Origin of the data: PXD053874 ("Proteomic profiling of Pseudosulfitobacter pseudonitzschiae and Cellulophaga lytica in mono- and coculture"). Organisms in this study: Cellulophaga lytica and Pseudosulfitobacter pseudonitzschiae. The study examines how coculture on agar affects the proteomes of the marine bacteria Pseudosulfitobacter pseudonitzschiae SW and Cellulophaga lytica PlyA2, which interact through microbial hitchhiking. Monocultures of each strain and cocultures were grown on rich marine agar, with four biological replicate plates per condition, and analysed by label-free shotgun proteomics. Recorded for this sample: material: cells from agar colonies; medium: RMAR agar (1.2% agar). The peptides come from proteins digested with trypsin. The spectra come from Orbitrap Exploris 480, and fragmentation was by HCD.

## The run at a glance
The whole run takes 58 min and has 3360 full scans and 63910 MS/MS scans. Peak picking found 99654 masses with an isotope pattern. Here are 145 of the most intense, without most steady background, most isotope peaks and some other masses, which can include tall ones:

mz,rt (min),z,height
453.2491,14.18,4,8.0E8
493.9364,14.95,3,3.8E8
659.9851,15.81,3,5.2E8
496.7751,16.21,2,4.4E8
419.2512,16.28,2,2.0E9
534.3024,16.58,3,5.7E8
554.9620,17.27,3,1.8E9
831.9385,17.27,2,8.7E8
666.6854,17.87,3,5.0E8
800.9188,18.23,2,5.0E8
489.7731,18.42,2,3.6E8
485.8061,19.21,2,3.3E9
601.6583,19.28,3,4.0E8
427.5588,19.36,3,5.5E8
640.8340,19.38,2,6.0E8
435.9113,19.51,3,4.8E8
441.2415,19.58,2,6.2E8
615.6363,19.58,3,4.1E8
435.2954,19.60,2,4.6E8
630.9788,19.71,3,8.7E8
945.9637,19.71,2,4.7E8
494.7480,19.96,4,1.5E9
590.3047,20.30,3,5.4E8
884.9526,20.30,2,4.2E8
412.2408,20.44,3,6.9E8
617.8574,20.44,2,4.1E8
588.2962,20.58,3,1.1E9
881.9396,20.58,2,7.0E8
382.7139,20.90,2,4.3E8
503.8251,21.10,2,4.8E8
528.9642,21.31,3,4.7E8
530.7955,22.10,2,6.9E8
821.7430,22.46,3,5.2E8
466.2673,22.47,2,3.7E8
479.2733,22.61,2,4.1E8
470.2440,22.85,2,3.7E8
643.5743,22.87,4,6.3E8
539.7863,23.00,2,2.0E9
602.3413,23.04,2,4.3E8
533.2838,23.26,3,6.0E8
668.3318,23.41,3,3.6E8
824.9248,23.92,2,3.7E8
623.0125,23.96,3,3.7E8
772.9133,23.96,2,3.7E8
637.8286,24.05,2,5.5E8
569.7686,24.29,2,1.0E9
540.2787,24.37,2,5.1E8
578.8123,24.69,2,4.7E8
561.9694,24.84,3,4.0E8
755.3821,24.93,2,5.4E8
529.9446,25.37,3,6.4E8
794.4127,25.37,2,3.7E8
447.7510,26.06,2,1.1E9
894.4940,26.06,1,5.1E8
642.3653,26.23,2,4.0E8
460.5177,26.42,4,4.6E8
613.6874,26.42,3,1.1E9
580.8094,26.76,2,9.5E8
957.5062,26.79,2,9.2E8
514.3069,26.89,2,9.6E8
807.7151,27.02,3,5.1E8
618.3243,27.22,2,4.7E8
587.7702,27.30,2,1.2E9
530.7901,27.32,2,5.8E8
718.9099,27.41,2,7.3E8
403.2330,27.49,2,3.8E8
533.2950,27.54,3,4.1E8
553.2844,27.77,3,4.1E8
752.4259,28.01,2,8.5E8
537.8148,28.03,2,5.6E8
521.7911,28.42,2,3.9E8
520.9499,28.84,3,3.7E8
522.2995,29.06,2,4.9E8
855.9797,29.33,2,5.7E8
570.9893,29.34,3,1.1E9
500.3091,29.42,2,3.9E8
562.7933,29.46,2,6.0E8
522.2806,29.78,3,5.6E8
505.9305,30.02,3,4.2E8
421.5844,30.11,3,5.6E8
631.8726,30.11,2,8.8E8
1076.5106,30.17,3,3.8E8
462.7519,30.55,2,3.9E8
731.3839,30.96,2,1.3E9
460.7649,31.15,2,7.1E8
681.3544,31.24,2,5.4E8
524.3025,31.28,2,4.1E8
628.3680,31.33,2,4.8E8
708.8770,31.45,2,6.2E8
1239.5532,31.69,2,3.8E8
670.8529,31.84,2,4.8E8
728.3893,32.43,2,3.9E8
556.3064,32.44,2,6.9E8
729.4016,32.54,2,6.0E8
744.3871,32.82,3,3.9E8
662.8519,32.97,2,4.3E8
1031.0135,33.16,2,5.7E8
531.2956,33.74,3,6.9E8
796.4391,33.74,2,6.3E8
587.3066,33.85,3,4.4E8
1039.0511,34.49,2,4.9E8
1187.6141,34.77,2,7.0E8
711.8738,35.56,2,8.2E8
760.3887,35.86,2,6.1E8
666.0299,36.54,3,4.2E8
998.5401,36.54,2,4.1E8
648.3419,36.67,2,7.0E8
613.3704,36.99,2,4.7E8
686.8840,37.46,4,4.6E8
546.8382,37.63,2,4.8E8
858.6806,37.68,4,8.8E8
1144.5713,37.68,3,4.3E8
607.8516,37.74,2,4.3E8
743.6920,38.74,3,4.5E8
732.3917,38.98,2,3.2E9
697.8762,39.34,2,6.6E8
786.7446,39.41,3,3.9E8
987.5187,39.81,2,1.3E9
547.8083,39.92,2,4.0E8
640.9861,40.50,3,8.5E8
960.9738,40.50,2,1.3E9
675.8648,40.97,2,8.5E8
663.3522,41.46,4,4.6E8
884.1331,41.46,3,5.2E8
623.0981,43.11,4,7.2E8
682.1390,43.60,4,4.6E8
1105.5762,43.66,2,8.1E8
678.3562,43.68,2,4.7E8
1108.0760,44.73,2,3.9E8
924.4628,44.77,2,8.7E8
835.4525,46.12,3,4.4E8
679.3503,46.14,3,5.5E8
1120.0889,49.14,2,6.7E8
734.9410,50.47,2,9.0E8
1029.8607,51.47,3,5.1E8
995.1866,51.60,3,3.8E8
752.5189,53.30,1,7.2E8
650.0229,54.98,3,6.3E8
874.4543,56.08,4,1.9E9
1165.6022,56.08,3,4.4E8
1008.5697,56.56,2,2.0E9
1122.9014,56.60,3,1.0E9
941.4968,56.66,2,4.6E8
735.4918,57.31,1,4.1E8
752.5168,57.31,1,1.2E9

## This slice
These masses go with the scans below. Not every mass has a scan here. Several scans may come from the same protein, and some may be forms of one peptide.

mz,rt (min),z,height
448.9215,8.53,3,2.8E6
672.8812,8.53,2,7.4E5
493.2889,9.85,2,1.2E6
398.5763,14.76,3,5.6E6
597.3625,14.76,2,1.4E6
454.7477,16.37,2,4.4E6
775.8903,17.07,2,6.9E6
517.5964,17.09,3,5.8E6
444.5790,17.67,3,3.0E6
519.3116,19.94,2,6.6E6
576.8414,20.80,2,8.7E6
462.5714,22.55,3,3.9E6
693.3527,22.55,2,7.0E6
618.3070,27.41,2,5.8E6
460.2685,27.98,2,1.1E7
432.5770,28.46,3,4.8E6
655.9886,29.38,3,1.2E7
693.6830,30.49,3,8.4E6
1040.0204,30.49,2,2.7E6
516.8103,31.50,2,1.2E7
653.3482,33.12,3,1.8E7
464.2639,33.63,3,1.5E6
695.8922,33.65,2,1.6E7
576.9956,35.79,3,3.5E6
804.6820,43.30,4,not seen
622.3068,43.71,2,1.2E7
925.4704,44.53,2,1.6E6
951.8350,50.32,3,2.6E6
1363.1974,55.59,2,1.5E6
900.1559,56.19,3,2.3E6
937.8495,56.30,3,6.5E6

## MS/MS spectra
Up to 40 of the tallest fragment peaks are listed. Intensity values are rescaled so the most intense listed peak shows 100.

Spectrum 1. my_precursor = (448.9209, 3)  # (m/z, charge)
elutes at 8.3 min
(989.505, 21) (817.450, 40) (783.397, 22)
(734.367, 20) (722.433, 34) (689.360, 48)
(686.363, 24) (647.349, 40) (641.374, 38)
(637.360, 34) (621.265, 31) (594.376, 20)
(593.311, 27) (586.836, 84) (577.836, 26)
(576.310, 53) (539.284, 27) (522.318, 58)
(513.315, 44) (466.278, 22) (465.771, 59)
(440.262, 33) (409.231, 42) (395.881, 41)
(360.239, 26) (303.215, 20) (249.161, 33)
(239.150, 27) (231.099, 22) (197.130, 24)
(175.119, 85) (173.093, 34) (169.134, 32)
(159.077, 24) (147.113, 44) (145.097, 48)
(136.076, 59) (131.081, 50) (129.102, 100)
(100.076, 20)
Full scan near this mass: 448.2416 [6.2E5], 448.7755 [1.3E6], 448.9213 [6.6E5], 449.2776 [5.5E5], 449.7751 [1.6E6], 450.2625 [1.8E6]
Explained peaks: 175.119 -> y1 +R, 303.215 -> y2 +K, 689.360 -> y5 +EQE, 817.450 -> y6 +K, 409.231 -> y6++, 465.771 -> y7++ +I, 522.318 -> y8++ +I, 586.836 -> y9++ +E, 637.360 -> y10++ +T, 173.093 -> b2 +AT, 513.315 -> y8-H2O++, 577.836 -> y9-H2O++, 145.097 -> a2, 231.099 -> internal-TE
Peptide matches:
1. ATEIIKEQEKR, firm, 99%
From: Aminopeptidase N (Celly_0857, F0RD02)
Likely co-fragmented peptide: SAPVENVATDGKR/3 at m/z 448.57, with 159.077 -> b2, 360.239 -> y3, 576.310 -> y5, 647.349 -> y6, 989.505 -> y9

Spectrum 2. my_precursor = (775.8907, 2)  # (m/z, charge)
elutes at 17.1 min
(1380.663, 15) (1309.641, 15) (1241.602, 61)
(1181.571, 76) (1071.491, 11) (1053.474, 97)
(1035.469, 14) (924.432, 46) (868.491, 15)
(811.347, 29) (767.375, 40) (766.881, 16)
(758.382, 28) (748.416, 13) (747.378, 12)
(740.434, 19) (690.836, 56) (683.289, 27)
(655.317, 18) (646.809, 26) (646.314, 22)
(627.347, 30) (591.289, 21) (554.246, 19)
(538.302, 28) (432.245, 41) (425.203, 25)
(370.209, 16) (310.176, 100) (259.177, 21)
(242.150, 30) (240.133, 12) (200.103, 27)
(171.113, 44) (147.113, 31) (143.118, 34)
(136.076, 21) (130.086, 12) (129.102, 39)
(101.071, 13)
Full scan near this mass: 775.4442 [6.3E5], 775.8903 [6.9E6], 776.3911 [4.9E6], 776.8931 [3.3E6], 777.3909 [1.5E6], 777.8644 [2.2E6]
Explained peaks: 147.113 -> y1 +K, 310.176 -> y2 +Y, 425.203 -> y3 +D, 554.246 -> y4 +E, 683.289 -> y5 +E, 811.347 -> y6 +Q, 924.432 -> y7 +L, 1053.474 -> y8 +E, 1181.571 -> y9 +K, 591.289 -> y9++, 655.317 -> y10++ +Q, 1380.663 -> y11 +A, 690.836 -> y11++, 747.378 -> y12++ +L, 171.113 -> b2 +GL, 242.150 -> b3 +A, 370.209 -> b4 +Q, 627.347 -> b6 +KE, 740.434 -> b7 +L, 868.491 -> b8 +Q, 1241.602 -> b11 +EED, 129.102 -> y1-H2O, 130.086 -> y1-NH3, 1035.469 -> y8-H2O, 646.314 -> y10-H2O++, 646.809 -> y10-NH3++, 143.118 -> a2, 766.881 -> p-H2O++, 767.375 -> p-NH3++, 200.103 -> internal-AQ, 101.071 -> immonium Q, 136.076 -> immonium Y
Peptide matches:
1. GLAQKELQEEDYK, firm, 99%
From: Arsenate reductase like protein (Celly_1062, F0RET6)

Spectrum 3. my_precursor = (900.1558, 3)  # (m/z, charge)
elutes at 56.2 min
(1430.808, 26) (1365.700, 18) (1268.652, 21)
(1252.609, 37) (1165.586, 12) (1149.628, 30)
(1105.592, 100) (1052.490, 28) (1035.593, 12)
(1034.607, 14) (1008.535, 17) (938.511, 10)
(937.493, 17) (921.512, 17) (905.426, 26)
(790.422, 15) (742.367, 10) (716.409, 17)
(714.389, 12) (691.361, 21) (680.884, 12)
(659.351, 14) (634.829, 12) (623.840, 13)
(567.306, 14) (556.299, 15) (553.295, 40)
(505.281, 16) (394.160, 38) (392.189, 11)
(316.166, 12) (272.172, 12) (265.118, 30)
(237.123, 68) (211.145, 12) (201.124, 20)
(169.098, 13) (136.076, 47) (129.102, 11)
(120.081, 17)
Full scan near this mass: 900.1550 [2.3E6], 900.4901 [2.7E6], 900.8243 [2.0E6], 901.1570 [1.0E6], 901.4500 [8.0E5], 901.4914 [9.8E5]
Explained peaks: 392.189 -> y3 +MNK, 505.281 -> y4 +L, 691.361 -> y5 +W, 790.422 -> y6 +V, 937.493 -> y7 +F, 1008.535 -> y8 +A, 1105.592 -> y9 +P, 553.295 -> y9++, 1268.652 -> y10 +Y, 634.829 -> y10++, 201.124 -> b2 +LS, 921.512 -> b9, 1034.607 -> b10 +I, 1149.628 -> b11 +D, 623.840 -> b12++ +P, 1430.808 -> b14 +LA, 129.102 -> y1-H2O, 169.098 -> internal-PA, 211.145 -> internal-PL, 316.166 -> internal-PAF, 120.081 -> immonium F, 136.076 -> immonium Y
Peptide matches:
1. LSGLSNVHLIDPLAYPAFVWLMNK, firm, 99%
From: UDP-N-acetylglucosamine 2-epimerase (non-hydrolyzing) (Celly_2629, F0R9V1)

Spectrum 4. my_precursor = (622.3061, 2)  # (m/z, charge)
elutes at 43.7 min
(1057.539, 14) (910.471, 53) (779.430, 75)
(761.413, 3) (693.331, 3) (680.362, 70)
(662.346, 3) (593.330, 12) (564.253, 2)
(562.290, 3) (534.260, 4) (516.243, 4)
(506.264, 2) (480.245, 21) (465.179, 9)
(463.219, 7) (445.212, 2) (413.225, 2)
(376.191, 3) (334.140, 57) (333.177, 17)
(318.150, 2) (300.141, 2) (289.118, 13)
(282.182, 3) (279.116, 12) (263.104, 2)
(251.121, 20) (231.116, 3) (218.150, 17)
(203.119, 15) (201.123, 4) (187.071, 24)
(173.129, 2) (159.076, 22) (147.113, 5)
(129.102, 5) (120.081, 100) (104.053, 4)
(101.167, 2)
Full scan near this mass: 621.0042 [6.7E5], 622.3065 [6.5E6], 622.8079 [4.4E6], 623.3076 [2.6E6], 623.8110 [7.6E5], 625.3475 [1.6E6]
Explained peaks: 147.113 -> y1 +K, 218.150 -> y2 +A, 333.177 -> y3 +D, 480.245 -> y4 +F, 593.330 -> y5 +L, 680.362 -> y6 +S, 779.430 -> y7 +V, 910.471 -> y8 +M, 1057.539 -> y9 +F, 187.071 -> b2 +DA, 334.140 -> b3 +F, 465.179 -> b4 +M, 564.253 -> b5 +V, 129.102 -> y1-H2O, 201.123 -> y2-NH3, 463.219 -> y4-NH3, 662.346 -> y6-H2O, 761.413 -> y7-H2O, 159.076 -> a2, 231.116 -> internal-MV, 251.121 -> internal-FM-CO, 263.104 -> internal-FD, 279.116 -> internal-FM, 318.150 -> internal-MVS, 104.053 -> immonium M, 120.081 -> immonium F
Peptide matches:
1. DAFMVSLFDAK, firm, 99%
From: Aminopeptidase N (Celly_0857, F0RD02)

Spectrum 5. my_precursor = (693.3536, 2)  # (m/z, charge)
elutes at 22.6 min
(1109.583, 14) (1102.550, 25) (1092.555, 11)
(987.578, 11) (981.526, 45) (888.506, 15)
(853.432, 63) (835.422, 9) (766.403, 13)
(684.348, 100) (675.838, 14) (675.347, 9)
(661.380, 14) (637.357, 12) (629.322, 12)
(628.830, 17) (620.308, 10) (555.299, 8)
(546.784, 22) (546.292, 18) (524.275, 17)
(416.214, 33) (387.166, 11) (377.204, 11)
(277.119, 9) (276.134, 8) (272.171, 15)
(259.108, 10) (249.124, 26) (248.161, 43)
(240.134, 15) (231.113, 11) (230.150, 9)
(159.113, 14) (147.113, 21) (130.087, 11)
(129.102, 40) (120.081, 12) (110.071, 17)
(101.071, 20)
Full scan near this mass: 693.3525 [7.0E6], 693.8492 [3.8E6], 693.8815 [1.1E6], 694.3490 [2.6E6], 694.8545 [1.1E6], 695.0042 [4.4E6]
Explained peaks: 147.113 -> y1 +K, 248.161 -> y2 +T, 377.204 -> y3 +E, 524.275 -> y4 +F, 637.357 -> y5 +L, 766.403 -> y6 +E, 853.432 -> y7 +S, 981.526 -> y8 +K, 1109.583 -> y9 +Q, 555.299 -> y9++, 628.830 -> y10++ +F, 277.119 -> b2 +EF, 620.308 -> b5 +QKS, 129.102 -> y1-H2O, 130.087 -> y1-NH3, 230.150 -> y2-H2O, 835.422 -> y7-H2O, 1092.555 -> y9-NH3, 546.292 -> y9-H2O++, 546.784 -> y9-NH3++, 259.108 -> b2-H2O, 387.166 -> b3-H2O, 249.124 -> a2, 684.348 -> p-H2O++, 276.134 -> internal-FQ, 101.071 -> immonium Q, 120.081 -> immonium F
Peptide matches:
1. EFQKSELFETK, firm, 99%
From: UDP-N-acetylglucosamine 2-epimerase (non-hydrolyzing) (Celly_2629, F0R9V1)

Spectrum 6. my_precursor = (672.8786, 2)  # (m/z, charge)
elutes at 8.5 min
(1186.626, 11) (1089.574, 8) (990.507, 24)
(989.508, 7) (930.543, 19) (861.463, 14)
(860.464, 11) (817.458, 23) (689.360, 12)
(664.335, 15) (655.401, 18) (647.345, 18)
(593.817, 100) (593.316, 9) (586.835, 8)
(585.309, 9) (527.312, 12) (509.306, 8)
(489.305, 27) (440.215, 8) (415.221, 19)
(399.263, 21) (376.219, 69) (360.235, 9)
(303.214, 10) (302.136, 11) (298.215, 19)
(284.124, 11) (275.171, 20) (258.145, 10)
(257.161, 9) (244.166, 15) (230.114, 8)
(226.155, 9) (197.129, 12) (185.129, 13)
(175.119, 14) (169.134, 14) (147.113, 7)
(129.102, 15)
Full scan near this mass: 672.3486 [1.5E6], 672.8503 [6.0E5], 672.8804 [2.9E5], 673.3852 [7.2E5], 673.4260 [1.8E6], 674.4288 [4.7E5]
Same neutral mass as scan 1, at another charge and at about the same time. Shared peaks include scan 1's y1, y2, y5, y6 and y9++.
Explained peaks: 175.119 -> y1 +R, 303.214 -> y2 +K, 689.360 -> y5 +EQE, 817.458 -> y6 +K, 930.543 -> y7 +I, 586.835 -> y9++ +EI, 302.136 -> b3 +ATE, 415.221 -> b4 +I, 284.124 -> b3-H2O
Peptide matches:
1. ATEIIKEQEKR, firm, 99%
From: Aminopeptidase N (Celly_0857, F0RD02)

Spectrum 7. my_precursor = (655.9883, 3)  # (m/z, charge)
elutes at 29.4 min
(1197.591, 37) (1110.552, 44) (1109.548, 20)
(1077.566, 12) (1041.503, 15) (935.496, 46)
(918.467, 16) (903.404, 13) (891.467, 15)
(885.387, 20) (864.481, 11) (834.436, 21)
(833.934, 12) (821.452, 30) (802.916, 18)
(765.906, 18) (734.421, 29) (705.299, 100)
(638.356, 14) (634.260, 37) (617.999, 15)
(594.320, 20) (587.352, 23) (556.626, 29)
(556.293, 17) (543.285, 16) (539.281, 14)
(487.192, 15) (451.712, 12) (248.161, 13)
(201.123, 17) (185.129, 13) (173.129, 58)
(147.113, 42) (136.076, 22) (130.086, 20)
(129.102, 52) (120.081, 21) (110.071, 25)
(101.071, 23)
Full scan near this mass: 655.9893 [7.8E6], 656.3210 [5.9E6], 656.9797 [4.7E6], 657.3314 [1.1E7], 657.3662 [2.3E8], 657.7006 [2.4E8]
Explained peaks: 147.113 -> y1 +K, 587.352 -> y5, 734.421 -> y6 +F, 821.452 -> y7 +S, 935.496 -> y8 +N, 487.192 -> b4, 634.260 -> b5 +F, 705.299 -> b6 +A, 903.404 -> b8 +PT, 129.102 -> y1-H2O, 130.086 -> y1-NH3, 918.467 -> y8-NH3, 885.387 -> b8-H2O, 101.071 -> immonium Q, 110.071 -> immonium H, 120.081 -> immonium F, 136.076 -> immonium Y
Peptide matches:
1. ADYHFAPTQNSFNNLVK, firm, 99%
From: UDP-N-acetylglucosamine 2-epimerase (non-hydrolyzing) (Celly_2629, F0R9V1)

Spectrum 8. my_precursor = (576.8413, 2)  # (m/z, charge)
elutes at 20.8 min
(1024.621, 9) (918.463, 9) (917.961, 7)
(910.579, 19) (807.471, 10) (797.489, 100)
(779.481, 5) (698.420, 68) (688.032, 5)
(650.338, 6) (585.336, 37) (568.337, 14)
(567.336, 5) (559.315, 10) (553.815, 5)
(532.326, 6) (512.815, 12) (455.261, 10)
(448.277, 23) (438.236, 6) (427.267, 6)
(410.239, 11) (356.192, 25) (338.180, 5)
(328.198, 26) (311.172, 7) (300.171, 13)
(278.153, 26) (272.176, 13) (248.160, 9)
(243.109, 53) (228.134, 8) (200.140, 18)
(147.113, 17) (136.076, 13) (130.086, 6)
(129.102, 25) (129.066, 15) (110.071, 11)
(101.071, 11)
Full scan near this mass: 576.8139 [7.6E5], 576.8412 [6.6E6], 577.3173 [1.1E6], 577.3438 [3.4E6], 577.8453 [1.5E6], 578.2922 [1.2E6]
Explained peaks: no assignments
Peptide matches: no peptide assigned

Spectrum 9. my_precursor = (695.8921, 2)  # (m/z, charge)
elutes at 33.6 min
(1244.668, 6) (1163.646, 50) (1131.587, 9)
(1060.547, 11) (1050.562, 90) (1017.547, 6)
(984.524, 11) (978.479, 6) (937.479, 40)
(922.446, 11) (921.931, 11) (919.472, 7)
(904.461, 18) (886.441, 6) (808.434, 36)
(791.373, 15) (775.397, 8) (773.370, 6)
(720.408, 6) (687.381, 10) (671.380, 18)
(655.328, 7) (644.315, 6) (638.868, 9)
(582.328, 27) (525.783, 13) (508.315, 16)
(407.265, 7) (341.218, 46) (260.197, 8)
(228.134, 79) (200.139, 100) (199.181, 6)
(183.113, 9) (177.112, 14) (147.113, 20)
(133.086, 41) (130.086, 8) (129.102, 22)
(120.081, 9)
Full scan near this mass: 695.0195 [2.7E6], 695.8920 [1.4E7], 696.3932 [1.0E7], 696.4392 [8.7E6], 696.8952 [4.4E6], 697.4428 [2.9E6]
Explained peaks: 147.113 -> y1 +K, 260.197 -> y2 +L, 407.265 -> y3 +F, 508.315 -> y4 +T, 671.380 -> y5 +Y, 808.434 -> y6 +H, 937.479 -> y7 +E, 1050.562 -> y8 +L, 525.783 -> y8++, 1163.646 -> y9 +I, 582.328 -> y9++, 638.868 -> y10++ +L, 228.134 -> b2 +NL, 341.218 -> b3 +I, 720.408 -> b6 +LEH, 984.524 -> b8 +YT, 1131.587 -> b9 +F, 1244.668 -> b10 +L, 129.102 -> y1-H2O, 130.086 -> y1-NH3, 919.472 -> y7-H2O, 200.139 -> a2, 687.381 -> p-NH3++, 120.081 -> immonium F
Peptide matches:
1. NLILEHYTFLK, firm, 99%
From: Arsenate reductase like protein (Celly_1062, F0RET6)

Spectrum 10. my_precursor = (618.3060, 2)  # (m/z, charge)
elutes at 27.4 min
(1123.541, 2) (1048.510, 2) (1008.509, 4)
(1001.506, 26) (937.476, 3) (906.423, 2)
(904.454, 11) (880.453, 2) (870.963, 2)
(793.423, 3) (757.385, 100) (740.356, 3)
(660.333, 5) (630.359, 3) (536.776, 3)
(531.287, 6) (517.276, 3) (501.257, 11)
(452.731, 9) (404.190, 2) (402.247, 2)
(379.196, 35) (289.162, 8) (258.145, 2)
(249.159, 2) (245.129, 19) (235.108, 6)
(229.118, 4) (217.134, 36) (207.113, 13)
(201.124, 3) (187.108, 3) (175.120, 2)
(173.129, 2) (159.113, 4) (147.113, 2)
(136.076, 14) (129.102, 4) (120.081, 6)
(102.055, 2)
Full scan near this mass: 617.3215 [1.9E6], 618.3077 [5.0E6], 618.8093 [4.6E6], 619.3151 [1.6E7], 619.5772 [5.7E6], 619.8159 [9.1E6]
Explained peaks: 175.120 -> y1 +R, 289.162 -> y2 +N, 402.247 -> y3 +I, 531.287 -> y4 +E, 660.333 -> y5 +E, 757.385 -> y6 +P, 379.196 -> y6++, 904.454 -> y7 +F, 452.731 -> y7++, 1001.506 -> y8 +P, 501.257 -> y8++, 536.776 -> y9++ +A, 235.108 -> b2 +YA, 740.356 -> y6-NH3, 207.113 -> a2, 217.134 -> internal-PF-CO, 245.129 -> internal-PF, 102.055 -> immonium E, 120.081 -> immonium F, 136.076 -> immonium Y
Peptide matches:
1. YAPFPEEINR, firm, 99%
From: UDP-N-acetylglucosamine 2-epimerase (non-hydrolyzing) (Celly_2629, F0R9V1)

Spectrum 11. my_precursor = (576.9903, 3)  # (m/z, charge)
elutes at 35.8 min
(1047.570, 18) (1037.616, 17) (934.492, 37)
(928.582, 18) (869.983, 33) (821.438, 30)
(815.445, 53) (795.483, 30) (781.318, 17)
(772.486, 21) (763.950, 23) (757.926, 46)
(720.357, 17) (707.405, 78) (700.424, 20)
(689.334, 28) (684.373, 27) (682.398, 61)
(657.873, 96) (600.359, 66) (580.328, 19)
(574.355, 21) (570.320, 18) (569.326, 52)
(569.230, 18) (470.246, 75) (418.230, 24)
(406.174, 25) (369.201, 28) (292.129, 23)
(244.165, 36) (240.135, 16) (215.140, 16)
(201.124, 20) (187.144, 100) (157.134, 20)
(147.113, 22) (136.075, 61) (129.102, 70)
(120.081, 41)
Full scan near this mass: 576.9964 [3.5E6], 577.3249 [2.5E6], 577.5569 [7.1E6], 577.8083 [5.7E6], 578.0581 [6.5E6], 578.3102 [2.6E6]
Explained peaks: 369.201 -> y3 +GHR, 470.246 -> y4 +T, 569.326 -> y5 +V, 682.398 -> y6 +L, 795.483 -> y7 +I, 1037.616 -> y9 +EI, 757.926 -> y13++, 215.140 -> b2 +TI, 934.492 -> b8, 1047.570 -> b9 +I, 574.355 -> y10-H2O++, 187.144 -> a2, 120.081 -> immonium F
Peptide matches:
1. TIDFSKEIILVTGHR, good, 90%
From: UDP-N-acetylglucosamine 2-epimerase (non-hydrolyzing) (Celly_2629, F0R9V1)

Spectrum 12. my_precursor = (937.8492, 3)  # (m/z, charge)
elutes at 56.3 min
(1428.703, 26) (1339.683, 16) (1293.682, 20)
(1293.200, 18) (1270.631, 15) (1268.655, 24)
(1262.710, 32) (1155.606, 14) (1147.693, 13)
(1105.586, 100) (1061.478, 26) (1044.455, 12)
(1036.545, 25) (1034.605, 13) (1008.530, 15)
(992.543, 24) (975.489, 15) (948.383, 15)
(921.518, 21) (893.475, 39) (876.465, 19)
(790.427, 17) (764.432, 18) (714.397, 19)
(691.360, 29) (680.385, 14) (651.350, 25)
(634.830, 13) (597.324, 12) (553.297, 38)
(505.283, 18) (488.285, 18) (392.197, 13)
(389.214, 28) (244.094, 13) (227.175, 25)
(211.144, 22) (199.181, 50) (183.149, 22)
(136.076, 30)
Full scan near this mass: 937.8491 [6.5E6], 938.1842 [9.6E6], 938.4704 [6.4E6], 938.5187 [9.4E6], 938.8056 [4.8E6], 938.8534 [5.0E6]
Relative to scan 3, this peptide measures about 113.08 Da heavier. Shared peaks include scan 3's y4, y5, y6, y8, y9, y9++, y10 and y10++. Moved by the same mass, divided by the ion's charge: that scan's b9 to 1034.605 (b10 here), b10 to 1147.693 (b11 here), b11 to 1262.710 (b12 here), b12++ to 680.385 (b13++ here).
Explained peaks: 392.197 -> y3 +MNK, 505.283 -> y4 +L, 691.360 -> y5 +W, 790.427 -> y6 +V, 1008.530 -> y8 +AF, 1105.586 -> y9 +P, 553.297 -> y9++, 1268.655 -> y10 +Y, 634.830 -> y10++, 1339.683 -> y11 +A, 1293.200 -> y23++, 227.175 -> b2 +IL, 921.518 -> b9, 1034.605 -> b10 +L, 1147.693 -> b11 +I, 1262.710 -> b12 +D, 680.385 -> b13++ +P, 1155.606 -> y20-H2O++, 199.181 -> a2, 183.149 -> internal-PL-CO, 211.144 -> internal-PL, 714.397 -> internal-PAFVWL, 136.076 -> immonium Y
Peptide matches:
1. ILSGLSNVHLIDPLAYPAFVWLMNK, firm, 99%
From: UDP-N-acetylglucosamine 2-epimerase (non-hydrolyzing) (Celly_2629, F0R9V1)

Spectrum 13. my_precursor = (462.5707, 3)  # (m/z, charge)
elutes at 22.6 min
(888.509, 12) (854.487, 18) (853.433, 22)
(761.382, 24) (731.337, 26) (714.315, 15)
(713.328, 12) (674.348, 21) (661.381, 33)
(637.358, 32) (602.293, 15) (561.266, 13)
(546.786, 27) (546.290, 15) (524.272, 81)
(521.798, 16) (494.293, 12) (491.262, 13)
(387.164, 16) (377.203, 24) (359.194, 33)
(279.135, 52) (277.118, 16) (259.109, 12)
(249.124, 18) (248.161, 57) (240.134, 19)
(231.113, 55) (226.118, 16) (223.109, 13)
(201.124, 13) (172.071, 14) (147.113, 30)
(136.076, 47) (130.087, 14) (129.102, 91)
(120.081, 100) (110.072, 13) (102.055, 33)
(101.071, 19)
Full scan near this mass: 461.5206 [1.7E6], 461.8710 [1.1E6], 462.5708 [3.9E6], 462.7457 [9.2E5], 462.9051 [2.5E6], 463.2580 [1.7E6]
The same neutral mass as scan 5, at another charge and at about the same time. Recurring here: that scan's b2, y1, y2, y3, y4, y5 and y7.
Explained peaks: 147.113 -> y1 +K, 248.161 -> y2 +T, 377.203 -> y3 +E, 524.272 -> y4 +F, 637.358 -> y5 +L, 853.433 -> y7 +SE, 491.262 -> y8++ +K, 277.118 -> b2 +EF, 129.102 -> y1-H2O, 130.087 -> y1-NH3, 359.194 -> y3-H2O, 546.290 -> y9-H2O++, 546.786 -> y9-NH3++, 259.109 -> b2-H2O, 387.164 -> b3-H2O, 602.293 -> b5-H2O, 731.337 -> b6-H2O, 561.266 -> b9-NH3++, 102.055 -> a1, 249.124 -> a2, 101.071 -> immonium Q, 120.081 -> immonium F
Peptide matches:
1. EFQKSELFETK, firm, 99%
From: UDP-N-acetylglucosamine 2-epimerase (non-hydrolyzing) (Celly_2629, F0R9V1)

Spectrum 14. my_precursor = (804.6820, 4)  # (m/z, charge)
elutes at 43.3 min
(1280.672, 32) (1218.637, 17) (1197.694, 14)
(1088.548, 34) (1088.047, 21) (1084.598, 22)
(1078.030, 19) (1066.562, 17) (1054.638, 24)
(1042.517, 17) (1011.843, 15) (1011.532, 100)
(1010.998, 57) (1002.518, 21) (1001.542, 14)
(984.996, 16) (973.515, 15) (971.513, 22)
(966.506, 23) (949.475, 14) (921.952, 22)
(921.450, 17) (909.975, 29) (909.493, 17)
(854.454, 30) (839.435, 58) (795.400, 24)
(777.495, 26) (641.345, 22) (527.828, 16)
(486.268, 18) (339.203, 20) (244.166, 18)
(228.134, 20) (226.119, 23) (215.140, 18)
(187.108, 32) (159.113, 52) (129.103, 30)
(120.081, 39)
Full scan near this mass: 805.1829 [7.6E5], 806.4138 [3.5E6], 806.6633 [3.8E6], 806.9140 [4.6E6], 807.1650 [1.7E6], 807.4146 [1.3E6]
Explained peaks: 244.166 -> y2 +PK, 966.506 -> y17++, 1088.047 -> y19++ +NE, 129.103 -> y1-H2O, 215.140 -> a2, 120.081 -> immonium F, 1088.548 -> y19++ isotope
Peptide matches:
1. ELSIPQLFLNEDDYTSLASELSLKKHPK, tentative, 60%
From: Aminopeptidase N (Celly_0857, F0RD02), if the peptide is right

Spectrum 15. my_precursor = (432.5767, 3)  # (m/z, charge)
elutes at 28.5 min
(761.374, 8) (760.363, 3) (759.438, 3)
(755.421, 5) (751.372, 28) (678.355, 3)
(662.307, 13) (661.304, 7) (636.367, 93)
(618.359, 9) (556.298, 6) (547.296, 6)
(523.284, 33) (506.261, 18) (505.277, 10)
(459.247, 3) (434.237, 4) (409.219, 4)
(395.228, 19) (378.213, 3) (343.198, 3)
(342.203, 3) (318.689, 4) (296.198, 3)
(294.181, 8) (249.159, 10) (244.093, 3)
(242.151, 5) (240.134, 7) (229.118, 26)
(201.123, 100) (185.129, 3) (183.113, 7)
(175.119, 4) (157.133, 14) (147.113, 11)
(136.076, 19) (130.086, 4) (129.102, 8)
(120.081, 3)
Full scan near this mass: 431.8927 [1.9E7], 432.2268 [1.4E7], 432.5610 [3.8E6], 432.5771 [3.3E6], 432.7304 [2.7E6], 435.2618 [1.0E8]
Explained peaks: 147.113 -> y1 +K, 434.237 -> y3 +WT, 618.359 -> y5 +AI, 755.421 -> y6 +H, 378.213 -> y6++, 556.298 -> y9++ +ENL, 185.129 -> b2 +AL, 678.355 -> b6, 129.102 -> y1-H2O, 130.086 -> y1-NH3, 547.296 -> y9-H2O++, 523.284 -> b5-H2O, 157.133 -> a2
Peptide matches:
1. ALENLHAIWTK, firm, 98%
From: Aminopeptidase N (Celly_0857, F0RD02)

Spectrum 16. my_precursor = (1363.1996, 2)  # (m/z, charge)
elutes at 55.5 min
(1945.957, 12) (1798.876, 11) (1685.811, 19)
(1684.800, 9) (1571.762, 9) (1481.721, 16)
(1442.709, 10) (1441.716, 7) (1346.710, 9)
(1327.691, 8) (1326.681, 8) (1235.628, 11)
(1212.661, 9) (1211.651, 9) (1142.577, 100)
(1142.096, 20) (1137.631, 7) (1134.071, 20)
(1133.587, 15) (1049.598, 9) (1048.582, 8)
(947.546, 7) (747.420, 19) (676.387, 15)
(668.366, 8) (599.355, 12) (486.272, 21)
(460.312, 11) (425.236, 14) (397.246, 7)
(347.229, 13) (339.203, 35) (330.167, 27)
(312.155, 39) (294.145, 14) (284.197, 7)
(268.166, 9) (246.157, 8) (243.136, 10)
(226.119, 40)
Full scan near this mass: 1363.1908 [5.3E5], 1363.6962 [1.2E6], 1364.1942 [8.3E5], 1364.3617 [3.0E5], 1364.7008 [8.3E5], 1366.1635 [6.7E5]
Explained peaks: 347.229 -> y3 +SLK, 460.312 -> y4 +L, 676.387 -> y6 +SE, 747.420 -> y7 +A, 947.546 -> y9 +SL, 1048.582 -> y10 +T, 1211.651 -> y11 +Y, 1326.681 -> y12 +D, 1441.716 -> y13 +D, 1684.800 -> y15 +NE, 243.136 -> b2 +EL, 330.167 -> b3 +S, 668.366 -> b6 +IPQ, 312.155 -> b3-H2O, 425.236 -> b4-H2O, 1137.631 -> b10-H2O, 339.203 -> internal-IPQ, 486.272 -> internal-PQLF, 599.355 -> internal-PQLFL, 1212.661 -> y11 isotope, 1327.691 -> y12 isotope, 1442.709 -> y13 isotope
Peptide matches:
1. ELSIPQLFLNEDDYTSLASELSLK, firm, 99%
From: Aminopeptidase N (Celly_0857, F0RD02)

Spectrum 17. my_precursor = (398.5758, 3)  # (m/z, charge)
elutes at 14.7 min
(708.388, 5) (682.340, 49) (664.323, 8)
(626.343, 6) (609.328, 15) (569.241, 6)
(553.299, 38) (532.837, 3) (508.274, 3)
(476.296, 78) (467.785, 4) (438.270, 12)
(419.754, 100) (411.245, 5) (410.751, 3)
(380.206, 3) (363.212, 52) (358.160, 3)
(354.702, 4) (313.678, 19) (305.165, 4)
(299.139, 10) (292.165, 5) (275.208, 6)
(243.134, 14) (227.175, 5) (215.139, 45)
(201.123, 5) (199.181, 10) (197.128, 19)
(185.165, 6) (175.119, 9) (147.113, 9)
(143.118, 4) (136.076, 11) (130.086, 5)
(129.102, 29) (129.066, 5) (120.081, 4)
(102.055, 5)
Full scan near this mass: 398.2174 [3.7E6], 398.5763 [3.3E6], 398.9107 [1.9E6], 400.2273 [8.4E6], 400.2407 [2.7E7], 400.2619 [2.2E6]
Explained peaks: 175.119 -> y1 +R, 626.343 -> y5, 313.678 -> y5++, 363.212 -> y6++ +V, 419.754 -> y7++ +L, 476.296 -> y8++ +I, 532.837 -> y9++ +I, 243.134 -> b2 +EI, 508.274 -> y4-NH3, 305.165 -> y5-NH3++, 708.388 -> y6-NH3, 354.702 -> y6-NH3++, 410.751 -> y7-H2O++, 411.245 -> y7-NH3++, 467.785 -> y8-NH3++, 102.055 -> a1, 215.139 -> a2, 199.181 -> internal-II-CO, 201.123 -> internal-VT, 227.175 -> internal-II
Peptide matches:
1. EIILVTGHRR, firm, 99%
From: UDP-N-acetylglucosamine 2-epimerase (non-hydrolyzing) (Celly_2629, F0R9V1)

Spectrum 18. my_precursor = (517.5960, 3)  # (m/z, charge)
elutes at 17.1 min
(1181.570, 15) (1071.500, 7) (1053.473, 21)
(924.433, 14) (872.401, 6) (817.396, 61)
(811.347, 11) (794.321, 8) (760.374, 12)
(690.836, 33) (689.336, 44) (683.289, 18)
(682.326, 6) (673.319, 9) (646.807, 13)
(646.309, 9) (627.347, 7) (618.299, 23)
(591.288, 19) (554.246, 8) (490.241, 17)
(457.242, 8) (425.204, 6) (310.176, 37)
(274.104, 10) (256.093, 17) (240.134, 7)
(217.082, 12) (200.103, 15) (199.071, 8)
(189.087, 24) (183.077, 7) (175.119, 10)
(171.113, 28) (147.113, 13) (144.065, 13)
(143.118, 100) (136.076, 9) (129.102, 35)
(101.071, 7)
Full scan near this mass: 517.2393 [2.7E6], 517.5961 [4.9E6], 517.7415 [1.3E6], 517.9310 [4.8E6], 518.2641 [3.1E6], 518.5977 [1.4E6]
Same neutral mass as scan 2, at another charge and at about the same time. Shared peaks include scan 2's y4, y5, y6, y7, y8, y9, y9++ and y11++.
Explained peaks: 147.113 -> y1 +K, 310.176 -> y2 +Y, 425.204 -> y3 +D, 554.246 -> y4 +E, 683.289 -> y5 +E, 811.347 -> y6 +Q, 924.433 -> y7 +L, 1053.473 -> y8 +E, 1181.570 -> y9 +K, 591.288 -> y9++, 690.836 -> y11++ +AQ, 171.113 -> b2 +GL, 627.347 -> b6, 129.102 -> y1-H2O, 794.321 -> y6-NH3, 646.309 -> y10-H2O++, 646.807 -> y10-NH3++, 682.326 -> y11-NH3++, 143.118 -> a2, 200.103 -> internal-AQ, 457.242 -> internal-AQKE, 101.071 -> immonium Q, 136.076 -> immonium Y
Peptide matches:
1. GLAQKELQEEDYK, firm, 99%
From: Arsenate reductase like protein (Celly_1062, F0RET6)

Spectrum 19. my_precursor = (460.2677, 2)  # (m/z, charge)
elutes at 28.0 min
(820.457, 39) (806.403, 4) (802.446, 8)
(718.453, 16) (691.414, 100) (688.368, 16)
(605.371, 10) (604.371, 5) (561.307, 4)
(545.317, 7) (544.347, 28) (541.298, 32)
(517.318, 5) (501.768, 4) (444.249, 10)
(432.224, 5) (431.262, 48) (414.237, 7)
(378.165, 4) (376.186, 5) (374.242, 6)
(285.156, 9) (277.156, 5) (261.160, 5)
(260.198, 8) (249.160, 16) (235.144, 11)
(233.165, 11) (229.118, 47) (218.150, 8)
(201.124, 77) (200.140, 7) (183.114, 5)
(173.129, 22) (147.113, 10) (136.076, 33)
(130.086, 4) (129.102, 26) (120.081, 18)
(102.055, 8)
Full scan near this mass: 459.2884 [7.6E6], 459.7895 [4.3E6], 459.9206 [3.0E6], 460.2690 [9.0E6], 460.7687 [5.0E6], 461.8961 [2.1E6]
Explained peaks: 147.113 -> y1 +K, 260.198 -> y2 +L, 374.242 -> y3 +N, 431.262 -> y4 +G, 544.347 -> y5 +I, 691.414 -> y6 +F, 820.457 -> y7 +E, 229.118 -> b2 +VE, 376.186 -> b3 +F, 129.102 -> y1-H2O, 130.086 -> y1-NH3, 414.237 -> y4-NH3, 802.446 -> y7-H2O, 201.124 -> a2, 233.165 -> internal-FI-CO, 261.160 -> internal-FI, 285.156 -> internal-IGN, 432.224 -> internal-FIGN, 102.055 -> immonium E, 120.081 -> immonium F
Peptide matches:
1. VEFIGNLK, firm, 99%
From: UDP-N-acetylglucosamine 2-epimerase (non-hydrolyzing) (Celly_2629, F0R9V1)

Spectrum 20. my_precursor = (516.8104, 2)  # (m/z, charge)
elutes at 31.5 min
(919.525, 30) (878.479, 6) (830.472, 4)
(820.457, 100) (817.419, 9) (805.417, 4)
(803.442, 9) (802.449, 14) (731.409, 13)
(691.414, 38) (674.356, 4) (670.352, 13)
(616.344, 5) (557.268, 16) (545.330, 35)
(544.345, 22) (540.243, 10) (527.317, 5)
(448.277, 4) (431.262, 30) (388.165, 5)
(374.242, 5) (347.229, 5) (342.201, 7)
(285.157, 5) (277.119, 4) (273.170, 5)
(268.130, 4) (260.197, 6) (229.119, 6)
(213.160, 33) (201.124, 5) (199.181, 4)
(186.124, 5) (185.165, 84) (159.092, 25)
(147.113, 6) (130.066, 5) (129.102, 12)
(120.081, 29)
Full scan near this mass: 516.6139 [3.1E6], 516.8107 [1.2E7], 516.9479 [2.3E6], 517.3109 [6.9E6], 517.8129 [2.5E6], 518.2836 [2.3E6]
Relative to scan 19, the neutral mass is about 113.09 Da heavier. Recurring here: that scan's y1, y2, y3, y4, y5, y6 and y7. Shifted by that mass: that scan's b2 to 342.201 (b3 here).
Explained peaks: 147.113 -> y1 +K, 260.197 -> y2 +L, 374.242 -> y3 +N, 431.262 -> y4 +G, 544.345 -> y5 +I, 691.414 -> y6 +F, 820.457 -> y7 +E, 919.525 -> y8 +V, 213.160 -> b2 +IV, 342.201 -> b3 +E, 129.102 -> y1-H2O, 527.317 -> y5-NH3, 802.449 -> y7-H2O, 185.165 -> a2, 201.124 -> internal-VE-CO, 229.119 -> internal-VE, 277.119 -> internal-EF, 285.157 -> internal-IGN, 120.081 -> immonium F
Peptide matches:
1. IVEFIGNLK, firm, 99%
From: UDP-N-acetylglucosamine 2-epimerase (non-hydrolyzing) (Celly_2629, F0R9V1)

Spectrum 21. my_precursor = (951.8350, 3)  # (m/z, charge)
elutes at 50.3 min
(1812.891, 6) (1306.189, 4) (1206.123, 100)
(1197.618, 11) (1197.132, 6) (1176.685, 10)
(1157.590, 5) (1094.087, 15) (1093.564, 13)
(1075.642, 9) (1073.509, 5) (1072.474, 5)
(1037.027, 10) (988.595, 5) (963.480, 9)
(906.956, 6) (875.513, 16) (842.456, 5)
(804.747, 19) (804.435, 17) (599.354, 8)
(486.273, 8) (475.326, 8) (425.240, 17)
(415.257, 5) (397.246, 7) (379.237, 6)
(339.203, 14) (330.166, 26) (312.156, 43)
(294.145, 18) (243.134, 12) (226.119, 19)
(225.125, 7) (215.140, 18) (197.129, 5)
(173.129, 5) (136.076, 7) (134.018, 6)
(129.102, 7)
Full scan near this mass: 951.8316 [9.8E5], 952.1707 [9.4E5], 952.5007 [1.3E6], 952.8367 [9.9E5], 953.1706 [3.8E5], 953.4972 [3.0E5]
Relative to scan 16, the neutral mass is about 128.10 Da heavier. The peaks in common include that scan's b2 and b3. Shifted by that mass: scan 16's y3 to 475.326 (y4 here), y7 to 875.513 (y8 here), y9 to 1075.642 (y10 here), y10 to 1176.685 (y11 here), y15 to 1812.891 (y16 here).
Explained peaks: 475.326 -> y4, 875.513 -> y8, 988.595 -> y9 +L, 1075.642 -> y10 +S, 1176.685 -> y11 +T, 1812.891 -> y16, 906.956 -> y16++, 963.480 -> y17++ +L, 1037.027 -> y18++ +F, 1093.564 -> y19++ +L, 1157.590 -> y20++ +Q, 1206.123 -> y21++ +P, 1306.189 -> y23++ +SI, 243.134 -> b2 +EL, 330.166 -> b3 +S, 129.102 -> y1-H2O, 1197.132 -> y21-H2O++, 1197.618 -> y21-NH3++, 225.125 -> b2-H2O, 312.156 -> b3-H2O, 425.240 -> b4-H2O, 215.140 -> a2, 226.119 -> internal-PQ, 339.203 -> internal-IPQ, 486.273 -> internal-PQLF, 599.354 -> internal-PQLFL, 136.076 -> immonium Y
Peptide matches:
1. ELSIPQLFLNEDDYTSLASELSLKK, firm, 99%
From: Aminopeptidase N (Celly_0857, F0RD02)

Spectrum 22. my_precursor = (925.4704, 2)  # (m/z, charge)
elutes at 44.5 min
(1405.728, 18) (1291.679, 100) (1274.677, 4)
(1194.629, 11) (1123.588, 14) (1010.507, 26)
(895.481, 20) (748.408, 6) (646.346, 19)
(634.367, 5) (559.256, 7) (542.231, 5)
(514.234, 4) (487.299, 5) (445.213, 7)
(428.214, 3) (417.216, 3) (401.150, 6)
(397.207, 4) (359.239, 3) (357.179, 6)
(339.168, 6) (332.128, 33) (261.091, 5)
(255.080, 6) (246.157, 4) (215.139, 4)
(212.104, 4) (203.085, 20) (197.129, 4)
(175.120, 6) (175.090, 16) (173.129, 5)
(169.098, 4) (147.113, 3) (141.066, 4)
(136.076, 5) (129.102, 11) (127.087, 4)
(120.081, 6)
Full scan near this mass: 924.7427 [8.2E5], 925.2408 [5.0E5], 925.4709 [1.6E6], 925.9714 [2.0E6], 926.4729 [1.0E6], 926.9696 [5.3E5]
Explained peaks: 175.120 -> y1 +R, 246.157 -> y2 +A, 359.239 -> y3 +L, 487.299 -> y4 +Q, 634.367 -> y5 +F, 748.408 -> y6 +N, 895.481 -> y7 +F, 1010.507 -> y8 +D, 1123.588 -> y9 +L, 1194.629 -> y10 +A, 1291.679 -> y11 +P, 646.346 -> y11++, 1405.728 -> y12 +N, 203.085 -> b2 +AM, 332.128 -> b3 +E, 445.213 -> b4 +L, 559.256 -> b5 +N, 542.231 -> b5-NH3, 175.090 -> a2, 417.216 -> a4, 169.098 -> internal-PA, 212.104 -> internal-NP, 261.091 -> internal-ME, 339.168 -> internal-ELN-H2O, 357.179 -> internal-ELN, 397.207 -> internal-PALD, 120.081 -> immonium F
Peptide matches:
1. AMELNPALDFNFQLAR, firm, 99%
From: Tetratricopeptide TPR_1 repeat-containing protein (Celly_1766, F0RBG8)

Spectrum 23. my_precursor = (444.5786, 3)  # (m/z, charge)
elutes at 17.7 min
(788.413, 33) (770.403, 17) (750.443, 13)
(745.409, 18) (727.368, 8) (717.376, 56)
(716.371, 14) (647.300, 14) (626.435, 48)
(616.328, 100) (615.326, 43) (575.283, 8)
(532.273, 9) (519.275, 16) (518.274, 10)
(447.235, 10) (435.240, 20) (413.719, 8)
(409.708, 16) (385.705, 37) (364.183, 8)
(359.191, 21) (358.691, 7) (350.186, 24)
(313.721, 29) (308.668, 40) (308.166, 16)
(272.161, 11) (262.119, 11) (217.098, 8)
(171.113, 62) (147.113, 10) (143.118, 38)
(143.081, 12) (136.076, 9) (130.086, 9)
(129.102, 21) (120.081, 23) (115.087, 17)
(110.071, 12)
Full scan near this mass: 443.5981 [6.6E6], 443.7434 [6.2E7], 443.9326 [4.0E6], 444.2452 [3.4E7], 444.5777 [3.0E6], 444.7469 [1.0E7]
Explained peaks: 532.273 -> y4, 647.300 -> y5 +D, 364.183 -> y9+++
Peptide matches:
1. KLLQTTDDLER, tentative, 60%
From: Aminopeptidase N (Celly_0857, F0RD02), if the peptide is right
Likely co-fragmented peptide: VATPANWK/2 at m/z 443.74, with 147.113 -> y1, 171.113 -> b2, 272.161 -> b3, 447.235 -> y3, 518.274 -> y4, 615.326 -> y5, 716.371 -> y6

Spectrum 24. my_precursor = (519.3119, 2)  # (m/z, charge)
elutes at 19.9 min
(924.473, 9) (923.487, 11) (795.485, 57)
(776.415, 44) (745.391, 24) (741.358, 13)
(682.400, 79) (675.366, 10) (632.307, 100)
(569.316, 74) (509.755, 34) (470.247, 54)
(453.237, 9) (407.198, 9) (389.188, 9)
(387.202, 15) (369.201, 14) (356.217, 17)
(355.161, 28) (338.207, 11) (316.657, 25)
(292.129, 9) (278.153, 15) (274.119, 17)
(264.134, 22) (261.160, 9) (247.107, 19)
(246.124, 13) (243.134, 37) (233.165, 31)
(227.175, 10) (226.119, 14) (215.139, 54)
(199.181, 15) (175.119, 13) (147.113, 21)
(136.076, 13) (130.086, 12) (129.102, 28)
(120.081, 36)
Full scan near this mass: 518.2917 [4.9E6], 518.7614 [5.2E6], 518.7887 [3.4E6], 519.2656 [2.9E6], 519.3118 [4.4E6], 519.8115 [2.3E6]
Compared with scan 17, this peptide measures about 156.10 Da lighter. The peaks in common include scan 17's b2 and y1. Moved by the same mass: that scan's y5 to 470.247 (y4 here).
Explained peaks: 175.119 -> y1 +R, 369.201 -> y3 +GH, 470.247 -> y4 +T, 569.316 -> y5 +V, 682.400 -> y6 +L, 795.485 -> y7 +I, 243.134 -> b2 +EI, 356.217 -> b3 +I, 338.207 -> b3-H2O, 215.139 -> a2
Peptide matches:
1. EIILVTGHR, firm, 99%
From: UDP-N-acetylglucosamine 2-epimerase (non-hydrolyzing) (Celly_2629, F0R9V1)

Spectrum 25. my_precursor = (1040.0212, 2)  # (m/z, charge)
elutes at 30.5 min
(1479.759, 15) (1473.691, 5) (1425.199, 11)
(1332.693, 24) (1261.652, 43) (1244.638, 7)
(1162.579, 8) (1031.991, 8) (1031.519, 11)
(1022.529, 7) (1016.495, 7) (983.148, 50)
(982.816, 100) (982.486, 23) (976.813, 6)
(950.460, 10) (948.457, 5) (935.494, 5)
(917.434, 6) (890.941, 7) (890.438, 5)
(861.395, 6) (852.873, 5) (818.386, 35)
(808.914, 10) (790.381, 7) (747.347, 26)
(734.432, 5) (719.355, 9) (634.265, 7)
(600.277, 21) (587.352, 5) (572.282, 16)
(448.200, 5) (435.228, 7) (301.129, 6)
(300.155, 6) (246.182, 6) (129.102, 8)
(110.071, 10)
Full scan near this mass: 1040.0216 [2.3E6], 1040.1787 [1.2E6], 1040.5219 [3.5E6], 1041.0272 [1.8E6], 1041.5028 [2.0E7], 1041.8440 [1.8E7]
Against scan 7, this peptide measures about 113.08 Da heavier. Recurring here: scan 7's y5, y6 and y8. Shifted by that mass: that scan's b4 to 600.277 (b5 here), b5 to 747.347 (b6 here), b6 to 818.386 (b7 here), b8 to 1016.495 (b9 here).
Explained peaks: 246.182 -> y2 +VK, 587.352 -> y5 +NNL, 734.432 -> y6 +F, 935.494 -> y8 +NS, 1261.652 -> y11 +PTQ, 1332.693 -> y12 +A, 1479.759 -> y13 +F, 808.914 -> y14++ +H, 890.438 -> y15++ +Y, 300.155 -> b3 +IAD, 600.277 -> b5 +YH, 747.347 -> b6 +F, 818.386 -> b7 +A, 1016.495 -> b9 +PT, 917.434 -> b16++, 129.102 -> y1-H2O, 1244.638 -> y11-NH3, 572.282 -> a5, 719.355 -> a6, 1031.519 -> p-NH3++, 301.129 -> internal-YH, 448.200 -> internal-YHF, 110.071 -> immonium H, 890.941 -> y15++ isotope
Peptide matches:
1. IADYHFAPTQNSFNNLVK, firm, 99%
From: UDP-N-acetylglucosamine 2-epimerase (non-hydrolyzing) (Celly_2629, F0R9V1)

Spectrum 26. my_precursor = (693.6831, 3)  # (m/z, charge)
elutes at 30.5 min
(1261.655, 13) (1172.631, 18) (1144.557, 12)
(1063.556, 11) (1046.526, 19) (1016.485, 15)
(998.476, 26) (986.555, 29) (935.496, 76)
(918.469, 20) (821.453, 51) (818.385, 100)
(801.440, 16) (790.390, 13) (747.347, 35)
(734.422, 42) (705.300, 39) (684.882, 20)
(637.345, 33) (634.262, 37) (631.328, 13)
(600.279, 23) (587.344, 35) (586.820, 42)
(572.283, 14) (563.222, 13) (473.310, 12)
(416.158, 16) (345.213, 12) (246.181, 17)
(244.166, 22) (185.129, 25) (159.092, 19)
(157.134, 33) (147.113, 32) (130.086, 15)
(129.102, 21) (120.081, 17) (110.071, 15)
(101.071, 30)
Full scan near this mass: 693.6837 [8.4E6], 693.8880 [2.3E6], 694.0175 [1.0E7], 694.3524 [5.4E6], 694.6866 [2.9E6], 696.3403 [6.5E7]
The same neutral mass as scan 25, in a different charge state and at about the same time. Recurring here: scan 25's b5, b6, b7, b9, y2, y6, y8 and y11.
Explained peaks: 147.113 -> y1 +K, 246.181 -> y2 +V, 473.310 -> y4 +NL, 734.422 -> y6 +FN, 821.453 -> y7 +S, 935.496 -> y8 +N, 1063.556 -> y9 +Q, 1261.655 -> y11 +PT, 631.328 -> y11++, 185.129 -> b2 +IA, 600.279 -> b5 +DYH, 747.347 -> b6 +F, 818.385 -> b7 +A, 1016.485 -> b9 +PT, 129.102 -> y1-H2O, 130.086 -> y1-NH3, 918.469 -> y8-NH3, 1046.526 -> y9-NH3, 998.476 -> b9-H2O, 157.134 -> a2, 572.283 -> a5, 790.390 -> a7, 416.158 -> internal-DYH, 563.222 -> internal-DYHF, 101.071 -> immonium Q, 110.071 -> immonium H, 120.081 -> immonium F
Peptide matches:
1. IADYHFAPTQNSFNNLVK, firm, 99%
From: UDP-N-acetylglucosamine 2-epimerase (non-hydrolyzing) (Celly_2629, F0R9V1)

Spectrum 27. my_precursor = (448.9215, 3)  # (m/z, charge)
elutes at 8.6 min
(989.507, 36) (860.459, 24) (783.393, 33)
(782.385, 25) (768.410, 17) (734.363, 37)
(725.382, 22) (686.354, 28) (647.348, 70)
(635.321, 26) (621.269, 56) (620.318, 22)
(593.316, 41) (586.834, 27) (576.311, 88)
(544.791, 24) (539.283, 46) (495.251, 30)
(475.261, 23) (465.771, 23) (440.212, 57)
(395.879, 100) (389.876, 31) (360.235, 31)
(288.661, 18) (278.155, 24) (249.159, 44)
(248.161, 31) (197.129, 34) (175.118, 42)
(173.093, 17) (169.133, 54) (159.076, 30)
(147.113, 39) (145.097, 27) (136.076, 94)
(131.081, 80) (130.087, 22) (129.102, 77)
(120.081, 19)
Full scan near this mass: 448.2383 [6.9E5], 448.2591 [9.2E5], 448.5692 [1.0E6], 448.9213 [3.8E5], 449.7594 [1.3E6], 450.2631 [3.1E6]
The same precursor as scan 1 and at about the same time. Recurring here: scan 1's b2, y1, y7++ and y9++.
Explained peaks: 175.118 -> y1 +R, 465.771 -> y7++, 586.834 -> y9++ +EI, 173.093 -> b2 +AT, 768.410 -> b7-NH3, 145.097 -> a2
Peptide matches:
1. ATEIIKEQEKR, good, 90%
From: Aminopeptidase N (Celly_0857, F0RD02)
Likely co-fragmented peptide: SAPVENVATDGKR/3 at m/z 448.57, with 159.076 -> b2, 360.235 -> y3, 475.261 -> y4, 576.311 -> y5, 647.348 -> y6, 860.459 -> y8, 989.507 -> y9

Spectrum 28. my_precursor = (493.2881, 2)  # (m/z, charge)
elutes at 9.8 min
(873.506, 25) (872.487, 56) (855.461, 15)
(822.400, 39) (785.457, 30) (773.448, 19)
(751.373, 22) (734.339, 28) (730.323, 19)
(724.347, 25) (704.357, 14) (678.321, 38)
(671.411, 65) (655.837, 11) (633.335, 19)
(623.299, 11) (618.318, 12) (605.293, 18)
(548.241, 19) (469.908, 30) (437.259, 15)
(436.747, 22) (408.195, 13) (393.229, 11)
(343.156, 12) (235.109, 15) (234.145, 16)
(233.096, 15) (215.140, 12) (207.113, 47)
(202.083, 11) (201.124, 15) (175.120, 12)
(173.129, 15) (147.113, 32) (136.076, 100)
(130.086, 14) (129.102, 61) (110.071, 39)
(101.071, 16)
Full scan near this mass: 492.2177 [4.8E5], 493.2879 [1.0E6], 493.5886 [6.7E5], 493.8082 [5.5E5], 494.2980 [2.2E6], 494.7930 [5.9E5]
Explained peaks: 147.113 -> y1 +K, 671.411 -> y6, 785.457 -> y7 +N, 393.229 -> y7++, 872.487 -> y8 +S, 436.747 -> y8++, 201.124 -> b2 +IS, 129.102 -> y1-H2O, 130.086 -> y1-NH3, 855.461 -> y8-NH3, 173.129 -> a2
Peptide matches:
1. ISNPDKLAK, firm, 99%
From: Aminopeptidase N (Celly_0857, F0RD02)

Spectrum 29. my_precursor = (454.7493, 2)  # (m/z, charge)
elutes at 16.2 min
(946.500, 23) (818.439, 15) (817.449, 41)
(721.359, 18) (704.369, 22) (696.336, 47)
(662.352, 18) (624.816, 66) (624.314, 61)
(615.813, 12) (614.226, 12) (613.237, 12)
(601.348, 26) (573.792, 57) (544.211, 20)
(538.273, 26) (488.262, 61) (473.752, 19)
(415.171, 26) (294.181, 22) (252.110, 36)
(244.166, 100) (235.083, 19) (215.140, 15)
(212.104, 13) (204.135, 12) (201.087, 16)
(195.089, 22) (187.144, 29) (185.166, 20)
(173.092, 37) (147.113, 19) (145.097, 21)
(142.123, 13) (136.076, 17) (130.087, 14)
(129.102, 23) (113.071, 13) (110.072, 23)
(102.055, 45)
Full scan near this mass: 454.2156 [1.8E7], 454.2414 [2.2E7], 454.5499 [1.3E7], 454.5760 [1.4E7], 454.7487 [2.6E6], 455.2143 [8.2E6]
Explained peaks: no assignments
Peptide matches: no confident match

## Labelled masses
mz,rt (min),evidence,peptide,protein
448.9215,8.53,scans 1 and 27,ATEIIKEQEKR,Aminopeptidase N (F0RD02)
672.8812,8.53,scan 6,ATEIIKEQEKR,Aminopeptidase N (F0RD02)
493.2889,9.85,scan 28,ISNPDKLAK,Aminopeptidase N (F0RD02)
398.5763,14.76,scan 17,EIILVTGHRR,UDP-N-acetylglucosamine 2-epimerase (non-hydrolyzing) (F0R9V1)
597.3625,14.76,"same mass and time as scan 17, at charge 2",EIILVTGHRR,UDP-N-acetylglucosamine 2-epimerase (non-hydrolyzing) (F0R9V1)
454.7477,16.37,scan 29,unassigned,-
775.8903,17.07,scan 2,GLAQKELQEEDYK,Arsenate reductase like protein (F0RET6)
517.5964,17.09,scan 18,GLAQKELQEEDYK,Arsenate reductase like protein (F0RET6)
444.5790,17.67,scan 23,KLLQTTDDLER (uncertain),"Aminopeptidase N (F0RD02), if the peptide is right"
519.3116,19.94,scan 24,EIILVTGHR,UDP-N-acetylglucosamine 2-epimerase (non-hydrolyzing) (F0R9V1)
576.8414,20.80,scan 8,unassigned,-
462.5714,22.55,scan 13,EFQKSELFETK,UDP-N-acetylglucosamine 2-epimerase (non-hydrolyzing) (F0R9V1)
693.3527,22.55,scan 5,EFQKSELFETK,UDP-N-acetylglucosamine 2-epimerase (non-hydrolyzing) (F0R9V1)
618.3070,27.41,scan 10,YAPFPEEINR,UDP-N-acetylglucosamine 2-epimerase (non-hydrolyzing) (F0R9V1)
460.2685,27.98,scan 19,VEFIGNLK,UDP-N-acetylglucosamine 2-epimerase (non-hydrolyzing) (F0R9V1)
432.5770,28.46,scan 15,ALENLHAIWTK,Aminopeptidase N (F0RD02)
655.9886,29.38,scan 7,ADYHFAPTQNSFNNLVK,UDP-N-acetylglucosamine 2-epimerase (non-hydrolyzing) (F0R9V1)
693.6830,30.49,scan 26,IADYHFAPTQNSFNNLVK,UDP-N-acetylglucosamine 2-epimerase (non-hydrolyzing) (F0R9V1)
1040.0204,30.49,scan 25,IADYHFAPTQNSFNNLVK,UDP-N-acetylglucosamine 2-epimerase (non-hydrolyzing) (F0R9V1)
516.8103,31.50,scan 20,IVEFIGNLK,UDP-N-acetylglucosamine 2-epimerase (non-hydrolyzing) (F0R9V1)
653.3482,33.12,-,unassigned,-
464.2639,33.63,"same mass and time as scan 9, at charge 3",NLILEHYTFLK,Arsenate reductase like protein (F0RET6)
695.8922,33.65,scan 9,NLILEHYTFLK,Arsenate reductase like protein (F0RET6)
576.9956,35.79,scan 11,TIDFSKEIILVTGHR,UDP-N-acetylglucosamine 2-epimerase (non-hydrolyzing) (F0R9V1)
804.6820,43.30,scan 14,ELSIPQLFLNEDDYTSLASELSLKKHPK (uncertain),"Aminopeptidase N (F0RD02), if the peptide is right"
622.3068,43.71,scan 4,DAFMVSLFDAK,Aminopeptidase N (F0RD02)
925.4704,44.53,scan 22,AMELNPALDFNFQLAR,Tetratricopeptide TPR_1 repeat-containing protein (F0RBG8)
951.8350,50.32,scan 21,ELSIPQLFLNEDDYTSLASELSLKK,Aminopeptidase N (F0RD02)
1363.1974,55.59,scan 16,ELSIPQLFLNEDDYTSLASELSLK,Aminopeptidase N (F0RD02)
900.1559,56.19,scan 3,LSGLSNVHLIDPLAYPAFVWLMNK,UDP-N-acetylglucosamine 2-epimerase (non-hydrolyzing) (F0R9V1)
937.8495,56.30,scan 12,ILSGLSNVHLIDPLAYPAFVWLMNK,UDP-N-acetylglucosamine 2-epimerase (non-hydrolyzing) (F0R9V1)

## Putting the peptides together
- Scans 1, 4, 6, 15, 16, 21, 27 and 28: 6 peptides of Aminopeptidase N (Celly_0857, F0RD02). These scans cover residues 669-704, 708-727 and 743-753 of its 853 residues. Scans 14 and 23 may belong here too.
- Scans 2, 9 and 18: 2 peptides of Arsenate reductase like protein (Celly_1062, F0RET6). These scans cover residues 66-89 of its 117 residues.
- Scans 3, 5, 7, 10, 11, 12, 13, 17, 19, 20, 24, 25 and 26: 11 peptides of UDP-N-acetylglucosamine 2-epimerase (non-hydrolyzing) (Celly_2629, F0R9V1). These scans cover residues 24-34, 128-137, 143-160, 200-215, 258-282 and 365-373 of its 373 residues.